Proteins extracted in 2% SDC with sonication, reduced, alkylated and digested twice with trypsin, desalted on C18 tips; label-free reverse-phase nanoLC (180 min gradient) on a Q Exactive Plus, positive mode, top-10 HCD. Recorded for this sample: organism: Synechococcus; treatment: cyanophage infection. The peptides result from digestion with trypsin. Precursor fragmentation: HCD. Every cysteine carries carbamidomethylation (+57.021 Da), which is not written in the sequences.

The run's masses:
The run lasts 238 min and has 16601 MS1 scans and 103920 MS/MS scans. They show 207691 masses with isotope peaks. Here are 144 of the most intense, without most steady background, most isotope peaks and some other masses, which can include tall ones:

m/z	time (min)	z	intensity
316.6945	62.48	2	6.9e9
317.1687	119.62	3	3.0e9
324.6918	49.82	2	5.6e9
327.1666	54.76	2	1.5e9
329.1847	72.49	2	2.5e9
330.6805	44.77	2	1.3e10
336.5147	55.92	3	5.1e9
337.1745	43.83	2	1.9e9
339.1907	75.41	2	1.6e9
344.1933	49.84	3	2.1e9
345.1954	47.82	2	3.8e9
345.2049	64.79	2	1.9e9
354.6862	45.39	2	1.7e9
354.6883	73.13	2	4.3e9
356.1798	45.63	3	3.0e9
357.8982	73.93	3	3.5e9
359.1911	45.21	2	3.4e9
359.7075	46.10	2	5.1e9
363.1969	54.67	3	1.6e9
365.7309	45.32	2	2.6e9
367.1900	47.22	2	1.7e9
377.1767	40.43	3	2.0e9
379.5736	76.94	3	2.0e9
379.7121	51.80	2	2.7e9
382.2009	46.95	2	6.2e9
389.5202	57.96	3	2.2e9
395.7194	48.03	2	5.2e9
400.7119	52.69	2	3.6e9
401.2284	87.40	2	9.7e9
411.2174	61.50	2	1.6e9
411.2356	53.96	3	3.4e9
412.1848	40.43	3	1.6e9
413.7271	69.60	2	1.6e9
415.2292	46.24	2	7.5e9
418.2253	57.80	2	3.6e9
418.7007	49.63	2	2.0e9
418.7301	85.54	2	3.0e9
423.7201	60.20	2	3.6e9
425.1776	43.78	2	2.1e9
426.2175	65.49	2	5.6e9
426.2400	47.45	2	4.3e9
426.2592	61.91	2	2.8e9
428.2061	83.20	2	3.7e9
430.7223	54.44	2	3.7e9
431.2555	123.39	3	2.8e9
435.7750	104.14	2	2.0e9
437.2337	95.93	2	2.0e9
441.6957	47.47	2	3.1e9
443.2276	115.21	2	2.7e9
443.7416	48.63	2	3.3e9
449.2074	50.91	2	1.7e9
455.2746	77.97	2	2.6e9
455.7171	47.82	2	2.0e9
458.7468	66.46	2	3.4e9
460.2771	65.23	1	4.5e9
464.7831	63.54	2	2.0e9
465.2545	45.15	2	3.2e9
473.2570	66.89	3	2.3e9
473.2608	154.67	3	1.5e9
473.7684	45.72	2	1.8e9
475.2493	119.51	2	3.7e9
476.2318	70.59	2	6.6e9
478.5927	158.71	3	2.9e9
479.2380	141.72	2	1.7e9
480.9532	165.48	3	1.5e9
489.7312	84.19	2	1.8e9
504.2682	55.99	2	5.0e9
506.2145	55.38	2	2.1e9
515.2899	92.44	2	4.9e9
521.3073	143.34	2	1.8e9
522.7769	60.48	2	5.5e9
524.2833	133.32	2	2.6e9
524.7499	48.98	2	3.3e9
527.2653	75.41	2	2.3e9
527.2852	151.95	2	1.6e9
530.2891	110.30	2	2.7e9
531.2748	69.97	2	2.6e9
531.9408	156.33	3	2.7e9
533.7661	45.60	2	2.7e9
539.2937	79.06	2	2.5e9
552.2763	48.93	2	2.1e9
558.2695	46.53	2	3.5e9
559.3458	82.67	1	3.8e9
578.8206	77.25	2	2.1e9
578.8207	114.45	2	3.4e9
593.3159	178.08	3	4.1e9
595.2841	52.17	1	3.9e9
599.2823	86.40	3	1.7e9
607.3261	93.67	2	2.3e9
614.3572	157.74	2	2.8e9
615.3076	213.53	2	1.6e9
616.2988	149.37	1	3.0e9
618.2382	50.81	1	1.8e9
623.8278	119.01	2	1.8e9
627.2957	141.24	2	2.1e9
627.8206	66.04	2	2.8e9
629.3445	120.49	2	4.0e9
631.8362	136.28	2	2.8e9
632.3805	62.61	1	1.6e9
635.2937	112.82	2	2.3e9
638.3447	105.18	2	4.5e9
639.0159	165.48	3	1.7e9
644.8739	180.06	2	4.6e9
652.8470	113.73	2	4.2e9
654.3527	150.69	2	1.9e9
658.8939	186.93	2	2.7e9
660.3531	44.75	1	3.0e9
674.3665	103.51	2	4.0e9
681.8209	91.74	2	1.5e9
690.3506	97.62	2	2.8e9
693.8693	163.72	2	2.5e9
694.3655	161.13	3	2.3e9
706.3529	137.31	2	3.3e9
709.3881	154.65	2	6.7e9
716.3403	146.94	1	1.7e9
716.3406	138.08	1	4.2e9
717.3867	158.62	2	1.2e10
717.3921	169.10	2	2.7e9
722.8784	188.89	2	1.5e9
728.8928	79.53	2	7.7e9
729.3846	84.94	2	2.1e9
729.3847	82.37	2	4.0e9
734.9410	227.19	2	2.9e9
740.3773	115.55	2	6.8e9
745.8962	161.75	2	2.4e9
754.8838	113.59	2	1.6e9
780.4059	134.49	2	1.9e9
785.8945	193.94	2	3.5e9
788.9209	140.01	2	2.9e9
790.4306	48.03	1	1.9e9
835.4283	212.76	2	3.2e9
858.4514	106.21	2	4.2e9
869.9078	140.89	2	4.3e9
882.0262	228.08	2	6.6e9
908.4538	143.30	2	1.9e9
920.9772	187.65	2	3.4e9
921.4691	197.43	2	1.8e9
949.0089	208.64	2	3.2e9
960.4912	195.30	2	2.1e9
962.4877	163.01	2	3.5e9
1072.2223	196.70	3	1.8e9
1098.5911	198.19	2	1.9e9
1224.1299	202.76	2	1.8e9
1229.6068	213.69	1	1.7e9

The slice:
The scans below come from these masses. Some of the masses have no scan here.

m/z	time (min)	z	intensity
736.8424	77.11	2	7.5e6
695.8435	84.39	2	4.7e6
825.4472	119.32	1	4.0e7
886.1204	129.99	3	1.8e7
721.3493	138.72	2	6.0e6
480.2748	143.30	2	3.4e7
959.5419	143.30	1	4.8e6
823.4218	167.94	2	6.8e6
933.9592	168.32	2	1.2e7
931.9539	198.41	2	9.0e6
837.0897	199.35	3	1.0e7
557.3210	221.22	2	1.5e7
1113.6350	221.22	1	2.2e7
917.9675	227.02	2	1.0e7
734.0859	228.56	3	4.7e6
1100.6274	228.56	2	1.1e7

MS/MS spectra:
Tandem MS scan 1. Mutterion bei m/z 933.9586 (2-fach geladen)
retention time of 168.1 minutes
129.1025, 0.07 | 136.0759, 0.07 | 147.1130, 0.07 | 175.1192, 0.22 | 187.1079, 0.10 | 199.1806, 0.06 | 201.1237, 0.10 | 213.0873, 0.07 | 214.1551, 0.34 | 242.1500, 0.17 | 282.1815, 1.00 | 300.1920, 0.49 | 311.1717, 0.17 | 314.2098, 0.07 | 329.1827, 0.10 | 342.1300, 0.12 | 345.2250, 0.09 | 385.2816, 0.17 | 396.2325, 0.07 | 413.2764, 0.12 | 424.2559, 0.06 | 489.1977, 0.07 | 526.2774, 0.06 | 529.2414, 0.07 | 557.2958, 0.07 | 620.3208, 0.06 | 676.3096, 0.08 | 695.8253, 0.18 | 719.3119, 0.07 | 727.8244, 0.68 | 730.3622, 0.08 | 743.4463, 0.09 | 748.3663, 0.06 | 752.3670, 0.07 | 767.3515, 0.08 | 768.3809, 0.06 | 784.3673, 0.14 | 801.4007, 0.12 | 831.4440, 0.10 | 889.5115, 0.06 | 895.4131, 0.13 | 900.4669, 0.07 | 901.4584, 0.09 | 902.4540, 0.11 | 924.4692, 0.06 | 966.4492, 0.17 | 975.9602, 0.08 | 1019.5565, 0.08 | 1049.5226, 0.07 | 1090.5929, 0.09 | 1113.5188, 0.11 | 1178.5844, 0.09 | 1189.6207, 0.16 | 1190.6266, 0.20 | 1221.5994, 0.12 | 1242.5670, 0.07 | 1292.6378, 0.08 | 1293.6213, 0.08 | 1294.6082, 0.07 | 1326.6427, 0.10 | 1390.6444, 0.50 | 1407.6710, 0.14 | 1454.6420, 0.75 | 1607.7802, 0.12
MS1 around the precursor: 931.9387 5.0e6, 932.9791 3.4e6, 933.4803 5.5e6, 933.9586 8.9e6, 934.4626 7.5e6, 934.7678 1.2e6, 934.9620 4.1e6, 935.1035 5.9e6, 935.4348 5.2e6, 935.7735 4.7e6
Assigned peaks:
y1+ +R 175.1192
y3+ +GI 345.2250
y5+ +M(+15.99)Q 620.3208
y6+ +M(+15.99) 767.3515
y7+ +Q 895.4131
y8+ +A 966.4492
y9+ +F 1113.5188
y10+ +E 1242.5670
y12+ +PD 1454.6420
y12++ 727.8244
y13++ +L 784.3673
b2+ +VS 187.1079
b3+ +L 300.1920
b4+ +L 413.2764
y8-CH4SO+ 902.4540
y9-CH4SO+ 1049.5226
y12-CH4SO+ 1390.6444
y12-CH4SO++ 695.8253
y12-NH3++ 719.3119
y13-CH4SO++ 752.3670
b3-H2O+ 282.1815
a4+ 385.2816
int SL 201.1237
int PD 213.0873
int SLL 314.2098
int PDE 342.1300
int PDEF 489.1977
Match: VSLLPDEFAQM(+15.99)M(+15.99)QGIR
Confidence: very strong, 99%

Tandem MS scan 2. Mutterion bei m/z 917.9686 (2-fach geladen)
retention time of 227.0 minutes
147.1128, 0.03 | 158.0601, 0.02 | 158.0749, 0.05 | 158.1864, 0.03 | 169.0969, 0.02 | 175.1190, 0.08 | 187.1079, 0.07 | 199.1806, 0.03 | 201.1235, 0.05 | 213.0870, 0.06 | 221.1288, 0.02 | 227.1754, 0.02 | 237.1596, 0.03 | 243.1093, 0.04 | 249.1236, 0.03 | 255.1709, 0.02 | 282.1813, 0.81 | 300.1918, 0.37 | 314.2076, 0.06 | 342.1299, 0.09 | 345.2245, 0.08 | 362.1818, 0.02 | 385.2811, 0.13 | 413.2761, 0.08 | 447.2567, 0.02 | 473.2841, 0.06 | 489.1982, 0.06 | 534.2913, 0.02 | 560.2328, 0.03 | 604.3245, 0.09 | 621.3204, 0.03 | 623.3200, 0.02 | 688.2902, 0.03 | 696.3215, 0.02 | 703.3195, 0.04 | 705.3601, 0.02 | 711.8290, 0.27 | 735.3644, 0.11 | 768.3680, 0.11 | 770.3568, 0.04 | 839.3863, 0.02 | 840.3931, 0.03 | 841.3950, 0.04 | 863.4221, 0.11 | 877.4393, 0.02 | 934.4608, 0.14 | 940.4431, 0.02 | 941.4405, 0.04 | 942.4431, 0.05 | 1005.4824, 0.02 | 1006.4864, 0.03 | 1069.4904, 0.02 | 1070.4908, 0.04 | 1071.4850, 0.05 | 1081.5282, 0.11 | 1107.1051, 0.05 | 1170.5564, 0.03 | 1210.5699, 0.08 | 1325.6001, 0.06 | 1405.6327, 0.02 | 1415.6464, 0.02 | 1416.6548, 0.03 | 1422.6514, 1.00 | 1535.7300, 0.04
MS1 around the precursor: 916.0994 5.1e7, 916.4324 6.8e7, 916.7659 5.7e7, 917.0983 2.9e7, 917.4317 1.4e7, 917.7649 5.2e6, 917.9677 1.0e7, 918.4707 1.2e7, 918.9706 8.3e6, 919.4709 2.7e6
Against scan 1, this peptide measures about 31.98 Da lighter. The peaks in common include that scan's b2+, b3+, b4+, y1+ and y3+. Moved by the same mass: scan 1's y6+ to 735.3644, y7+ to 863.4221, y8+ to 934.4608, y9+ to 1081.5282, y10+ to 1210.5699.
Assigned peaks:
y1+ +R 175.1190
y3+ +GI 345.2245
y4+ +Q 473.2841
y5+ +M 604.3245
y6+ +M 735.3644
y7+ +Q 863.4221
y8+ +A 934.4608
y9+ +F 1081.5282
y10+ +E 1210.5699
y11+ +D 1325.6001
y12+ +P 1422.6514
y12++ 711.8290
y13+ +L 1535.7300
y13++ 768.3680
b2+ +VS 187.1079
b3+ +L 300.1918
b4+ +L 413.2761
y12-NH3+ 1405.6327
y12-NH3++ 703.3195
b2-H2O+ 169.0969
b3-H2O+ 282.1813
a4+ 385.2811
int LL-CO 199.1806
int SL 201.1235
int PD 213.0870
int LL 227.1754
int SLL 314.2076
int PDE 342.1299
int PDEF 489.1982
int PDEFA 560.2328
int PDEFAQ 688.2902
Match: VSLLPDEFAQMMQGIR
Confidence: very strong, 99%

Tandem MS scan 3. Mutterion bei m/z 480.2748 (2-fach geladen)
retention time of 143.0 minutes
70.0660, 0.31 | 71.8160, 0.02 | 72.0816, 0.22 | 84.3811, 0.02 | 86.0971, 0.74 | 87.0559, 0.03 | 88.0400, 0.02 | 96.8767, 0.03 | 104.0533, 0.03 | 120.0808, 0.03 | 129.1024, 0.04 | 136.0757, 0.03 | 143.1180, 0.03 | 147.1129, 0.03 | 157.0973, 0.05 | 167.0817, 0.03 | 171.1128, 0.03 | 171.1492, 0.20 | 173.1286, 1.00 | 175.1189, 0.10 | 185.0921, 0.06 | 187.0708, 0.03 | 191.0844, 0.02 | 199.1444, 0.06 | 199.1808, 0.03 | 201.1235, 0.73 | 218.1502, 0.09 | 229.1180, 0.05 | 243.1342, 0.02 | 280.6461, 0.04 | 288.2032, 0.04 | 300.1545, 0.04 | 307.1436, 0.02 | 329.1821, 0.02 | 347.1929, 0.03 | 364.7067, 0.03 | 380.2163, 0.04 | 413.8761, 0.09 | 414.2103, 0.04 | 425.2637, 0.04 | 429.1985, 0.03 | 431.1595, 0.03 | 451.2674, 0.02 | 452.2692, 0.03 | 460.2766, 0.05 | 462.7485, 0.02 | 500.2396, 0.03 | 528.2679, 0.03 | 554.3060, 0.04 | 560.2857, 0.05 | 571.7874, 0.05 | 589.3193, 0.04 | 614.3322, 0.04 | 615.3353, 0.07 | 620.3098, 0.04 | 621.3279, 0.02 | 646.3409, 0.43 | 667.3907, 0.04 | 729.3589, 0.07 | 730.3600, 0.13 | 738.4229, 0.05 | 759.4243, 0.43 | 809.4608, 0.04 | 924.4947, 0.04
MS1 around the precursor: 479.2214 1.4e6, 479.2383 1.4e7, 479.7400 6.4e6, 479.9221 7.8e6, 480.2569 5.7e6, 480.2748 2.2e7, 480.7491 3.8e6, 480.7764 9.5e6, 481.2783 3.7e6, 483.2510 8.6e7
Assigned peaks:
y1+ +K 147.1129
y2+ +A 218.1502
y3+ +E 347.1929
y4+ +L 460.2766
y5+ +E 589.3193
y6+ +G 646.3409
y7+ +I 759.4243
y7++ 380.2163
b2+ +SL 201.1235
y1-H2O+ 129.1024
y3-H2O+ 329.1821
a2+ 173.1286
int IG-CO 143.1180
int IG 171.1128
int GE 187.0708
int EL 243.1342
int IGE 300.1545
int GELE 429.1985
immonium L/I 86.0971
Match: SLIGELEAK
Confidence: very strong, 99%

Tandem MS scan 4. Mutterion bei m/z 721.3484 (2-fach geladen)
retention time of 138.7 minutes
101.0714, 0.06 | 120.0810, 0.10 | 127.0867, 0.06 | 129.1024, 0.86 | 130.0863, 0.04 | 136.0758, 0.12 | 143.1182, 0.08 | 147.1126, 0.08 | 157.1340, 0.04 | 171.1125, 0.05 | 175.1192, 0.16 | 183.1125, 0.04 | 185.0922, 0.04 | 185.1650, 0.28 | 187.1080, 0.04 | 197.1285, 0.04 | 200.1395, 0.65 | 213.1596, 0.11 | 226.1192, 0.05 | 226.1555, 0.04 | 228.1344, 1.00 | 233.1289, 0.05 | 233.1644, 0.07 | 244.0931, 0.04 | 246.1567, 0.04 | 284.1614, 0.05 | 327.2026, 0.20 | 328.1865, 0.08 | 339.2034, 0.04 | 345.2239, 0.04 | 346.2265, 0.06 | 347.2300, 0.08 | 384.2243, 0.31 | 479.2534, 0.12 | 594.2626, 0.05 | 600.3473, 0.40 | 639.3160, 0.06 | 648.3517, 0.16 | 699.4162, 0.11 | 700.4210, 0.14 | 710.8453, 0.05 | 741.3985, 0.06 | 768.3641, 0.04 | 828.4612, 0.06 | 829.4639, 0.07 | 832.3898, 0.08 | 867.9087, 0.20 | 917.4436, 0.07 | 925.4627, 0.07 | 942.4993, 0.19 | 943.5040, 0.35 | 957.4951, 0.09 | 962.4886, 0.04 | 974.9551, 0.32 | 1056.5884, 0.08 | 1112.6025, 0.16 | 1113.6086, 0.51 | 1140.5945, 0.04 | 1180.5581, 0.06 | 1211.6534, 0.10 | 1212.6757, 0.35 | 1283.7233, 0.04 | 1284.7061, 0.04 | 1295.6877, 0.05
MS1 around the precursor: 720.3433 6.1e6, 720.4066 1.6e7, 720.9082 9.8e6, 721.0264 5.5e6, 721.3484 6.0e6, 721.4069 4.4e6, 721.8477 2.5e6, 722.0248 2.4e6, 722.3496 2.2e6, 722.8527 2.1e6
Assigned peaks:
y1+ +K 147.1126
y3+ +SI 347.2300
y8+ 962.4886
y10+ +SM 1180.5581
y11++ +P 639.3160
y1-H2O+ 129.1024
y1-NH3+ 130.0863
a2+ 233.1289
immonium Q 101.0714
immonium Y 136.0758
Match: YPSMEVMQQSIK as its M+1 isotope
Confidence: moderate, 65%

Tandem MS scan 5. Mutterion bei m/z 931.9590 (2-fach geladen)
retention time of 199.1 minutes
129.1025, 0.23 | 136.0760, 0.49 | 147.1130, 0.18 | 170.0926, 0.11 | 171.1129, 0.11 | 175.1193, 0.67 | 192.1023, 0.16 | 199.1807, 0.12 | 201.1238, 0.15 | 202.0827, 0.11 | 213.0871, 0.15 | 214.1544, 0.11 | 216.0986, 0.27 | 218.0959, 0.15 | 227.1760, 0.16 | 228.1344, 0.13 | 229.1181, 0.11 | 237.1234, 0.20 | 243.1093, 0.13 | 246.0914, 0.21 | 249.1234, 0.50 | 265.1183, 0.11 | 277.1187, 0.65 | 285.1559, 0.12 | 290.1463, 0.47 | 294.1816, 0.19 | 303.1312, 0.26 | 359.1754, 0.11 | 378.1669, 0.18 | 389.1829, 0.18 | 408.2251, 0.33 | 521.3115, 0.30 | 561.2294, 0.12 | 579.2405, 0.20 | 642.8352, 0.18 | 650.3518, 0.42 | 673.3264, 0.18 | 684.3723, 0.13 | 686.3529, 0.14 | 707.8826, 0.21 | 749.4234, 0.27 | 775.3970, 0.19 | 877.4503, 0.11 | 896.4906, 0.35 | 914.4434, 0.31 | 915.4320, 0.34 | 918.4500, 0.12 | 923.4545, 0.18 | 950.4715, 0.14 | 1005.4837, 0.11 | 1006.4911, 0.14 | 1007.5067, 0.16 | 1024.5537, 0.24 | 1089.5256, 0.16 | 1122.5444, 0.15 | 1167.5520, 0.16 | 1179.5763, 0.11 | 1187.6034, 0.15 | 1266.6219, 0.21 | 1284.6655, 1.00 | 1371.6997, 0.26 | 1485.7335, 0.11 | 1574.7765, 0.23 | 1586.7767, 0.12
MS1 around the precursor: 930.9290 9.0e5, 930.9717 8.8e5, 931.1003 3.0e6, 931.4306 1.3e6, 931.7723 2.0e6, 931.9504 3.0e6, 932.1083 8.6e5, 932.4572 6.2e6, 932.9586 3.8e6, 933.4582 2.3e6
Assigned peaks:
y1+ +K 147.1130
y2+ +F 294.1816
y3+ +N 408.2251
y4+ +L 521.3115
y5+ +E 650.3518
y6+ +V 749.4234
y7+ +F 896.4906
y8+ +Q 1024.5537
y9+ +Y 1187.6034
y10+ +P 1284.6655
y10++ 642.8352
y11+ +S 1371.6997
y11++ 686.3529
y12+ +N 1485.7335
y13+ +T 1586.7767
b2+ +FE 277.1187
b3+ +T 378.1669
b5+ +NS 579.2405
y1-H2O+ 129.1025
b5-H2O+ 561.2294
a2+ 249.1234
int VE-CO 201.1238
int NS 202.0827
int TN 216.0986
int LN 228.1344
int VE 229.1181
int TNS 303.1312
int PYQ 389.1829
immonium Y 136.0760
Match: FETNSPYQFVELNFK
Confidence: strong, 90%

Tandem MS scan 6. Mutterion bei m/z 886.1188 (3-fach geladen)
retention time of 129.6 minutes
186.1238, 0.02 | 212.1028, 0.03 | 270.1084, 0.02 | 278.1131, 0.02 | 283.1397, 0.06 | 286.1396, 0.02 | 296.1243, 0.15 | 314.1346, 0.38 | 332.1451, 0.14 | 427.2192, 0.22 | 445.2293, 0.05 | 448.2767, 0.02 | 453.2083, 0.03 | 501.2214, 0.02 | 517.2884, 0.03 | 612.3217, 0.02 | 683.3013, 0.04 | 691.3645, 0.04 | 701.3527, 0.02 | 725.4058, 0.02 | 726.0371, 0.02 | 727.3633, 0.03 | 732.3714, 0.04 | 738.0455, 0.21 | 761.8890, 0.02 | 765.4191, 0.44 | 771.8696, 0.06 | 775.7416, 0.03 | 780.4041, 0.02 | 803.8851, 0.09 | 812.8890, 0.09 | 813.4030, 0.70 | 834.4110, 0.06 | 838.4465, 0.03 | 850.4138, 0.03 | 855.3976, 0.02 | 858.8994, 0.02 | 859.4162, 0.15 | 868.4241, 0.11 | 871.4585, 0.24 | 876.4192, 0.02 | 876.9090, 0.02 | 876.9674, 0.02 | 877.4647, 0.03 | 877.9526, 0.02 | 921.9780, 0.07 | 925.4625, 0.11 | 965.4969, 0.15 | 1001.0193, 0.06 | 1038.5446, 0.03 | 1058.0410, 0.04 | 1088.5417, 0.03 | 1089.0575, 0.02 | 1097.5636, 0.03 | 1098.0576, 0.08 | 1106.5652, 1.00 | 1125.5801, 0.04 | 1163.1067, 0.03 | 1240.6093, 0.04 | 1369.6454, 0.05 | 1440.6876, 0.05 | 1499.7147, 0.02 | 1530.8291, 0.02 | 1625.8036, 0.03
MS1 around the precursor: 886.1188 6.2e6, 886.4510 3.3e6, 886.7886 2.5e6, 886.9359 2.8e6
Assigned peaks:
y10++ 517.2884
y15++ 765.4191
y17++ +PD 871.4585
y18++ +T 921.9780
y19++ +S 965.4969
y20++ +A 1001.0193
y21++ +N 1058.0410
y22++ +P 1106.5652
y23++ +L 1163.1067
y23+++ 775.7416
b3+ +(+42.01)-TST 332.1451
b4+ +L 445.2293
b7+ +PNA 727.3633
y22-H2O++ 1097.5636
y22-NH3++ 1098.0576
b3-H2O+ 314.1346
b4-H2O+ 427.2192
int PN 212.1028
int PNA 283.1397
int STP 286.1396
Match: (+42.01)-TSTLPNASTPDPASLQPSVRPGAHGR
Confidence: strong, 90%

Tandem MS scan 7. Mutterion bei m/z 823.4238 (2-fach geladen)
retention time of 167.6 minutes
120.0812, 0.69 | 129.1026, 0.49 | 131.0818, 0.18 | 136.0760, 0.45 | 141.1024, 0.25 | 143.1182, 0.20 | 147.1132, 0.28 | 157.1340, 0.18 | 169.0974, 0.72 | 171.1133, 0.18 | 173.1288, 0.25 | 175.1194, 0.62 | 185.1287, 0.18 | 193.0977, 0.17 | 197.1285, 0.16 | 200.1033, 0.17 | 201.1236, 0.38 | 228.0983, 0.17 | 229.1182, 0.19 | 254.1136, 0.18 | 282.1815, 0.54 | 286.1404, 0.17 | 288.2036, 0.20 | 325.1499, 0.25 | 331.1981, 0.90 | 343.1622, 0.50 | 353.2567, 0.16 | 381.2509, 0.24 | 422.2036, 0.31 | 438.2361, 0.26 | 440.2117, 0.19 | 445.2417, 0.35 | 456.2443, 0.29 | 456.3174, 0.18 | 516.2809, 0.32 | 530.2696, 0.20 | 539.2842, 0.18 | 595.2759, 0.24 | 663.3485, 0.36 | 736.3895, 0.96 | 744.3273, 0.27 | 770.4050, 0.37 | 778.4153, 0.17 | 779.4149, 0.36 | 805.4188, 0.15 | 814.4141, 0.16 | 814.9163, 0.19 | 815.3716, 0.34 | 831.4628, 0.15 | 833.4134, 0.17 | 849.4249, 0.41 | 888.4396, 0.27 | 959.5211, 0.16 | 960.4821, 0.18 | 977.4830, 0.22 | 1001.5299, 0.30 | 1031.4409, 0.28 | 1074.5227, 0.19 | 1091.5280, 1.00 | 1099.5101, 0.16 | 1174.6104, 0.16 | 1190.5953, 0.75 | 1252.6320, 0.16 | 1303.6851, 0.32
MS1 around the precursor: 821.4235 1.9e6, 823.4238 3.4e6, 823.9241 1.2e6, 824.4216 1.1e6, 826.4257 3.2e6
Assigned peaks:
y1+ +K 147.1132
y3+ +PS 331.1981
y4+ +N 445.2417
y5+ +A 516.2809
y6+ +F 663.3485
y7+ +W 849.4249
y8+ +Q 977.4830
y9+ +N 1091.5280
y10+ +V 1190.5953
y11+ +L 1303.6851
y13++ +PA 736.3895
b4+ 343.1622
b5+ +L 456.2443
y1-H2O+ 129.1026
b3-H2O+ 254.1136
b4-H2O+ 325.1499
b5-H2O+ 438.2361
b8-H2O+ 779.4149
precursor-H2O++ 814.4141
precursor-NH3++ 814.9163
int PA-CO 141.1024
int AL-CO 157.1340
int PA 169.0974
int AL 185.1287
int PAL 282.1815
int PALV 381.2509
immonium F 120.0812
Match: SSPALVNQWFANPSK
Confidence: very strong, 99%

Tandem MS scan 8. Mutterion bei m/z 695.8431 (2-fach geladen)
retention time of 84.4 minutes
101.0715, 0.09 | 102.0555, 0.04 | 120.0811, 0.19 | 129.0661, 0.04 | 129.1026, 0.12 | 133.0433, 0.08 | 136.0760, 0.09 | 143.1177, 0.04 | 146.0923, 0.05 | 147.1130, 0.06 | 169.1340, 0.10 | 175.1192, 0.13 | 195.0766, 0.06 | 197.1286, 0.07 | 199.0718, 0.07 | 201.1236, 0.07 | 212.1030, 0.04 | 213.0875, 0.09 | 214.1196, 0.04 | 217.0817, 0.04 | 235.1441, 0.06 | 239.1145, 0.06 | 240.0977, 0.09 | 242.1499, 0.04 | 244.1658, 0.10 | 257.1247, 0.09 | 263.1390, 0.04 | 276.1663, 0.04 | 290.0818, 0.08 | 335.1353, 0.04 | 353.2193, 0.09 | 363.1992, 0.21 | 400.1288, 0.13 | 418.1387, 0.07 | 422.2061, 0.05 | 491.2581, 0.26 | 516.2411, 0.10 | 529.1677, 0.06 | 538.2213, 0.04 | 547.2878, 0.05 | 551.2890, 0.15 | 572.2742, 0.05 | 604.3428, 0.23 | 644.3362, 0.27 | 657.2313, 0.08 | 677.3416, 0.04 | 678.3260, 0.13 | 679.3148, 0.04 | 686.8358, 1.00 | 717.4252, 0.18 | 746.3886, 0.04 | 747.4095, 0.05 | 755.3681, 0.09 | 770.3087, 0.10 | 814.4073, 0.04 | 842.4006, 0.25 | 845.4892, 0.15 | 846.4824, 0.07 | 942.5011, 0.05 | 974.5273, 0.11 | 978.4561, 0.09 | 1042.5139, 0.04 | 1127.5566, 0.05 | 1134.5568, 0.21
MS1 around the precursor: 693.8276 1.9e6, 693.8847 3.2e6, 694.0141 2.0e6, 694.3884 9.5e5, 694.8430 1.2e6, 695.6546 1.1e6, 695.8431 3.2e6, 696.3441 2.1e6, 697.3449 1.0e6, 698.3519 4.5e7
Assigned peaks:
y1+ +R 175.1192
y2+ +T 276.1663
y3+ +S 363.1992
y4+ +Q 491.2581
y5+ +L 604.3428
y6+ +L 717.4252
y7+ +Q 845.4892
y8+ +E 974.5273
y9+ +C 1134.5568
b2+ +QQ 257.1247
b2-H2O+ 239.1145
b2-NH3+ 240.0977
b3-NH3+ 400.1288
b4-NH3+ 529.1677
b5-NH3+ 657.2313
b6-NH3+ 770.3087
a1+ 101.0715
precursor-H2O++ 686.8358
int QL 242.1499
int CE 290.0818
int QCE 418.1387
immonium E 102.0555
immonium C(cam) 133.0433
Match: QQCEQLLQSTR
Confidence: very strong, 99%

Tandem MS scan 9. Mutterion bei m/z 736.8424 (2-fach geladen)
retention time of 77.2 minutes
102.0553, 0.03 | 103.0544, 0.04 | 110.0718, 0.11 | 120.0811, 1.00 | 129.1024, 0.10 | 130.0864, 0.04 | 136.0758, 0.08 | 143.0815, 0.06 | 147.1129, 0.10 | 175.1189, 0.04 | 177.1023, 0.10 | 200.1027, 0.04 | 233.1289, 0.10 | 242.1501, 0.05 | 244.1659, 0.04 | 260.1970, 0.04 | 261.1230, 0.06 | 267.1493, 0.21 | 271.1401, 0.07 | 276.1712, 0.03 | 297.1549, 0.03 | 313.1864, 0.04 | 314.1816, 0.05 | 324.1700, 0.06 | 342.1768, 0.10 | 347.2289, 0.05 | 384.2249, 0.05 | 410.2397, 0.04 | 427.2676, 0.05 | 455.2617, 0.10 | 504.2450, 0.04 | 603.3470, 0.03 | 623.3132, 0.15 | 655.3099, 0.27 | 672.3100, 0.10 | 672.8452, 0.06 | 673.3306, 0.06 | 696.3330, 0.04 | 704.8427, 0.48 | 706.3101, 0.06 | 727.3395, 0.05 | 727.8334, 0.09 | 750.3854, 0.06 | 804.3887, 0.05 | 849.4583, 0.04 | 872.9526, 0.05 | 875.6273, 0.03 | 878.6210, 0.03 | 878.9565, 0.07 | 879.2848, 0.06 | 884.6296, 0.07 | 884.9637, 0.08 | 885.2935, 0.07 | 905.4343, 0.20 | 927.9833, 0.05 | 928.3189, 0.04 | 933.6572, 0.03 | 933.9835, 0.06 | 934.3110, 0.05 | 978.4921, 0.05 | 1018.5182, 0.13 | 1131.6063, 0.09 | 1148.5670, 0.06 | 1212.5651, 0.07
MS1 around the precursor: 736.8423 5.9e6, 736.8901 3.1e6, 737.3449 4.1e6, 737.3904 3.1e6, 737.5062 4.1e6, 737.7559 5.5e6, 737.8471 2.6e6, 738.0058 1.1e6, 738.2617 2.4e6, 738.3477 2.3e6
Assigned peaks:
y1+ +K 147.1129
y2+ +I 260.1970
y3+ +S 347.2289
y5+ +QQ 603.3470
y6+ +M(+15.99) 750.3854
y7+ +V 849.4583
y8+ +E 978.4921
y10+ +SM(+15.99) 1212.5651
y11++ +P 655.3099
b2+ +YP 261.1230
y1-H2O+ 129.1024
y1-NH3+ 130.0864
y10-CH4SO+ 1148.5670
y11-CH4SO++ 623.3132
a2+ 233.1289
precursor-CH4SO++ 704.8427
precursor-H2O++ 727.8334
immonium E 102.0553
immonium Y 136.0758
Match: YPSM(+15.99)EVM(+15.99)QQSIK
Confidence: very strong, 99%

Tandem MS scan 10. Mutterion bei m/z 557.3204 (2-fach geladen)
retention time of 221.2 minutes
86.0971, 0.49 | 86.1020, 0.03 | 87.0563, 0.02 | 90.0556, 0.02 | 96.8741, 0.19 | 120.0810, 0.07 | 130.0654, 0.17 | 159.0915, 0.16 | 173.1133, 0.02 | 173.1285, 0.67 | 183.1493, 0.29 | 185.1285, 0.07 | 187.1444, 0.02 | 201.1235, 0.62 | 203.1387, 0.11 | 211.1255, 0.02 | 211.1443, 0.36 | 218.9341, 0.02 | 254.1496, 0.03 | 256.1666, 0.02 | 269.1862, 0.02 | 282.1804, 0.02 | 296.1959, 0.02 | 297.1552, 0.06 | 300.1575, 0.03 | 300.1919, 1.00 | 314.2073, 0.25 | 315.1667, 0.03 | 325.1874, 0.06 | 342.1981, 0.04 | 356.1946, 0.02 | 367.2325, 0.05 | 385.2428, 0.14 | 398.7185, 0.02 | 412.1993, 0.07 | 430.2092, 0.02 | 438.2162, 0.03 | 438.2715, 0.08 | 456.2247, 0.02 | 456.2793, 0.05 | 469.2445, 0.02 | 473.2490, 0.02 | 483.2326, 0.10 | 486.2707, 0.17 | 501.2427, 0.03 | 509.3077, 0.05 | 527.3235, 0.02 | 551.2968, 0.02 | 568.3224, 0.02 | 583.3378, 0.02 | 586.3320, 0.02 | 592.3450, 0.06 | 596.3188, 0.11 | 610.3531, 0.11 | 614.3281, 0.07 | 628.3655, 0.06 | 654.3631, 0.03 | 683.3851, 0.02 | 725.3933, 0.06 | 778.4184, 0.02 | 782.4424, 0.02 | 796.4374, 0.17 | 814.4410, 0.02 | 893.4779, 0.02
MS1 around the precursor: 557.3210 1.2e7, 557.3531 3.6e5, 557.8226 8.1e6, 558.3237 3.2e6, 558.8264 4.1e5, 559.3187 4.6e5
Assigned peaks:
y1+ +A 90.0556
y2+ +L 203.1387
y3+ +P 300.1919
y4+ +W 486.2707
b2+ +SL 201.1235
b3+ +L 314.2073
b4+ +A 385.2428
b5+ +A 456.2793
b6+ +A 527.3235
b7+ +T 628.3655
b8+ +W 814.4410
y2-H2O+ 185.1285
y3-H2O+ 282.1804
b3-H2O+ 296.1959
b4-H2O+ 367.2325
b5-H2O+ 438.2715
b6-H2O+ 509.3077
b7-H2O+ 610.3531
b8-H2O+ 796.4374
a2+ 173.1285
int PL-CO 183.1493
int PL 211.1443
int LAA 256.1666
int AAAT 315.1667
int AATW 430.2092
int ATWP 456.2247
immonium L/I 86.0971
immonium W 159.0915
Match: SLLAAATWPLA
Confidence: very strong, 99%

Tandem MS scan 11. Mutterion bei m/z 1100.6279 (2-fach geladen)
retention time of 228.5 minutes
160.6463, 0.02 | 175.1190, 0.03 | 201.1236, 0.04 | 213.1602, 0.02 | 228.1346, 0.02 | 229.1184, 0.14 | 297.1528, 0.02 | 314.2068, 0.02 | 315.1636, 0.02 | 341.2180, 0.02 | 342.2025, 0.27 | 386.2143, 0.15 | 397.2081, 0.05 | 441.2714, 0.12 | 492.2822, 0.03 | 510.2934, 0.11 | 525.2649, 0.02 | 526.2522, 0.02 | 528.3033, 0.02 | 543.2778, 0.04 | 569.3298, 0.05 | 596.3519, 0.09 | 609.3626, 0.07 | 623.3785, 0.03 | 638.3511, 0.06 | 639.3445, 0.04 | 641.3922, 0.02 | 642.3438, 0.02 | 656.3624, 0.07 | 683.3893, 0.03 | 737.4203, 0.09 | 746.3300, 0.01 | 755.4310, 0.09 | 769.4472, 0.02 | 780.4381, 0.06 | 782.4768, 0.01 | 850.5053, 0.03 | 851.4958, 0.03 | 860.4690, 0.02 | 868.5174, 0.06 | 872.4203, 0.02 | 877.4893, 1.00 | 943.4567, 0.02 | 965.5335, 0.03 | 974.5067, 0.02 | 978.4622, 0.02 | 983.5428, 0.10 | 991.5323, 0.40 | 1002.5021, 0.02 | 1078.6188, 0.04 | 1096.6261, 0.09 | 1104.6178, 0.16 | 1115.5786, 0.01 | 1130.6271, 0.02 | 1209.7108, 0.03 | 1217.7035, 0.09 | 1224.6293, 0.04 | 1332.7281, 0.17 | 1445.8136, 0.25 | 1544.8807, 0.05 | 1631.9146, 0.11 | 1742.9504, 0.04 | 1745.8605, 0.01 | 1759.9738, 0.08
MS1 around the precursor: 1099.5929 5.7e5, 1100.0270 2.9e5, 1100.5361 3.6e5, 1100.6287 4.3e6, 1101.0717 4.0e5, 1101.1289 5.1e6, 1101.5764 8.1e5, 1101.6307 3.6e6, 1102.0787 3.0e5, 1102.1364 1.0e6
Assigned peaks:
y1+ +R 175.1190
y3+ +PN 386.2143
y5+ +PL 596.3519
y6+ +S 683.3893
y7+ +P 780.4381
y8+ +P 877.4893
y9+ +N 991.5323
y10+ +I 1104.6178
y11+ +L 1217.7035
y12+ +D 1332.7281
y13+ +L 1445.8136
y14+ +V 1544.8807
y15+ +S 1631.9146
y16+ +Q 1759.9738
b2+ +DL 229.1184
b3+ +L 342.2025
b4+ +V 441.2714
b5+ +Q 569.3298
b6+ +S 656.3624
b7+ +V 755.4310
b8+ +L 868.5174
b9+ +D 983.5428
b10+ +L 1096.6261
b11+ +I 1209.7108
y8-NH3+ 860.4690
y9-NH3+ 974.5067
y16-NH3+ 1742.9504
b6-H2O+ 638.3511
b7-H2O+ 737.4203
b8-H2O+ 850.5053
b8-NH3+ 851.4958
b9-H2O+ 965.5335
b10-H2O+ 1078.6188
a2+ 201.1236
a3+ 314.2068
int LV 213.1602
int VQ 228.1346
int LVQ 341.2180
int PPSPL 492.2822
Match: DLLVQSVLDLINPPSPLPNR
Confidence: strong, 90%

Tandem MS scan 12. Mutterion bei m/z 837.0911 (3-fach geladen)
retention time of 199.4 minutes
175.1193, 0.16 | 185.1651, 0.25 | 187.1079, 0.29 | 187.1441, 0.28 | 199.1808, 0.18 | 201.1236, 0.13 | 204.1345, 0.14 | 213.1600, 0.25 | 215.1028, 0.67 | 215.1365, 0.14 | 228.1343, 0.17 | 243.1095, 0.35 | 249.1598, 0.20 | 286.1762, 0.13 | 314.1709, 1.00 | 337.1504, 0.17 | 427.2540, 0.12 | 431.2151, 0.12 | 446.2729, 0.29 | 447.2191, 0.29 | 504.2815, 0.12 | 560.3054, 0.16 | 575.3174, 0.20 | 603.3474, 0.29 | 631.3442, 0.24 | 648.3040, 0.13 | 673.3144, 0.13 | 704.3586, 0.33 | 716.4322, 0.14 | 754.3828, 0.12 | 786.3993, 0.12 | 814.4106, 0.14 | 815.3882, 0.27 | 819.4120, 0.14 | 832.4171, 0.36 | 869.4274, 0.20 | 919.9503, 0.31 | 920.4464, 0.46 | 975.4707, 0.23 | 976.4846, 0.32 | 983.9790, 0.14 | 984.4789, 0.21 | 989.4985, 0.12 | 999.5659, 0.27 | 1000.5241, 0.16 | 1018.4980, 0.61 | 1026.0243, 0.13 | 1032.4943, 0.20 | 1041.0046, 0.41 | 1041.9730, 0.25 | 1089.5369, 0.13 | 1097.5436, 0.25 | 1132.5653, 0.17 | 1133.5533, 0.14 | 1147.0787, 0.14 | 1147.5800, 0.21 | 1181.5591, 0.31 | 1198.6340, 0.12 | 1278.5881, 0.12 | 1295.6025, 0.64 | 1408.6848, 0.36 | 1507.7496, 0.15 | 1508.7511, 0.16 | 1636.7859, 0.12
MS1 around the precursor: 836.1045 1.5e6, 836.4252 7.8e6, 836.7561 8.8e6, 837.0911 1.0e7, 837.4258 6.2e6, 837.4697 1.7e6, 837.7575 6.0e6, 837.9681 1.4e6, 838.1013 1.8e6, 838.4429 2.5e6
Assigned peaks:
y1+ +R 175.1193
y4+ +ESI 504.2815
y5+ +V 603.3474
y6+ +L 716.4322
y9+ +DDW 1132.5653
y16++ 976.4846
y17++ +V 1026.0243
y19++ +N(+0.98)Q 1147.5800
b2+ +TL 215.1365
b7+ 819.4120
y8-NH3+ 1000.5241
a2+ 187.1441
Match: TLN(+0.98)QVYVDKTNVDDWLVESIR as its M+1 isotope
Confidence: weak, 60%
Alternative assignments: TLNQ(+0.98)VYVDKTNVDDWLVESIR as its M+1 isotope (very weak, 15%); TLNQVYVDKTNVDDWLVESIR as its M+2 isotope (very weak, 10%)

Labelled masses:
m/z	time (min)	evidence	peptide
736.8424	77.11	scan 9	YPSM(+15.99)EVM(+15.99)QQSIK
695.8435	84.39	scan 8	QQCEQLLQSTR
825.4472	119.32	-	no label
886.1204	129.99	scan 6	(+42.01)-TSTLPNASTPDPASLQPSVRPGAHGR
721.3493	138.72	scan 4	YPSMEVMQQSIK as its M+1 isotope (uncertain)
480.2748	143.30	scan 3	SLIGELEAK
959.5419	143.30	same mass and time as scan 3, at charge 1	SLIGELEAK
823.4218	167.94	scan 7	SSPALVNQWFANPSK
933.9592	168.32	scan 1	VSLLPDEFAQM(+15.99)M(+15.99)QGIR
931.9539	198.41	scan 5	FETNSPYQFVELNFK
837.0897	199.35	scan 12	TLN(+0.98)QVYVDKTNVDDWLVESIR as its M+1 isotope (uncertain)
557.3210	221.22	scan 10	SLLAAATWPLA
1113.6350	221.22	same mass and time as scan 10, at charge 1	SLLAAATWPLA
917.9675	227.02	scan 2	VSLLPDEFAQMMQGIR
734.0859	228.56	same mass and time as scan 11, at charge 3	DLLVQSVLDLINPPSPLPNR
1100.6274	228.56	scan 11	DLLVQSVLDLINPPSPLPNR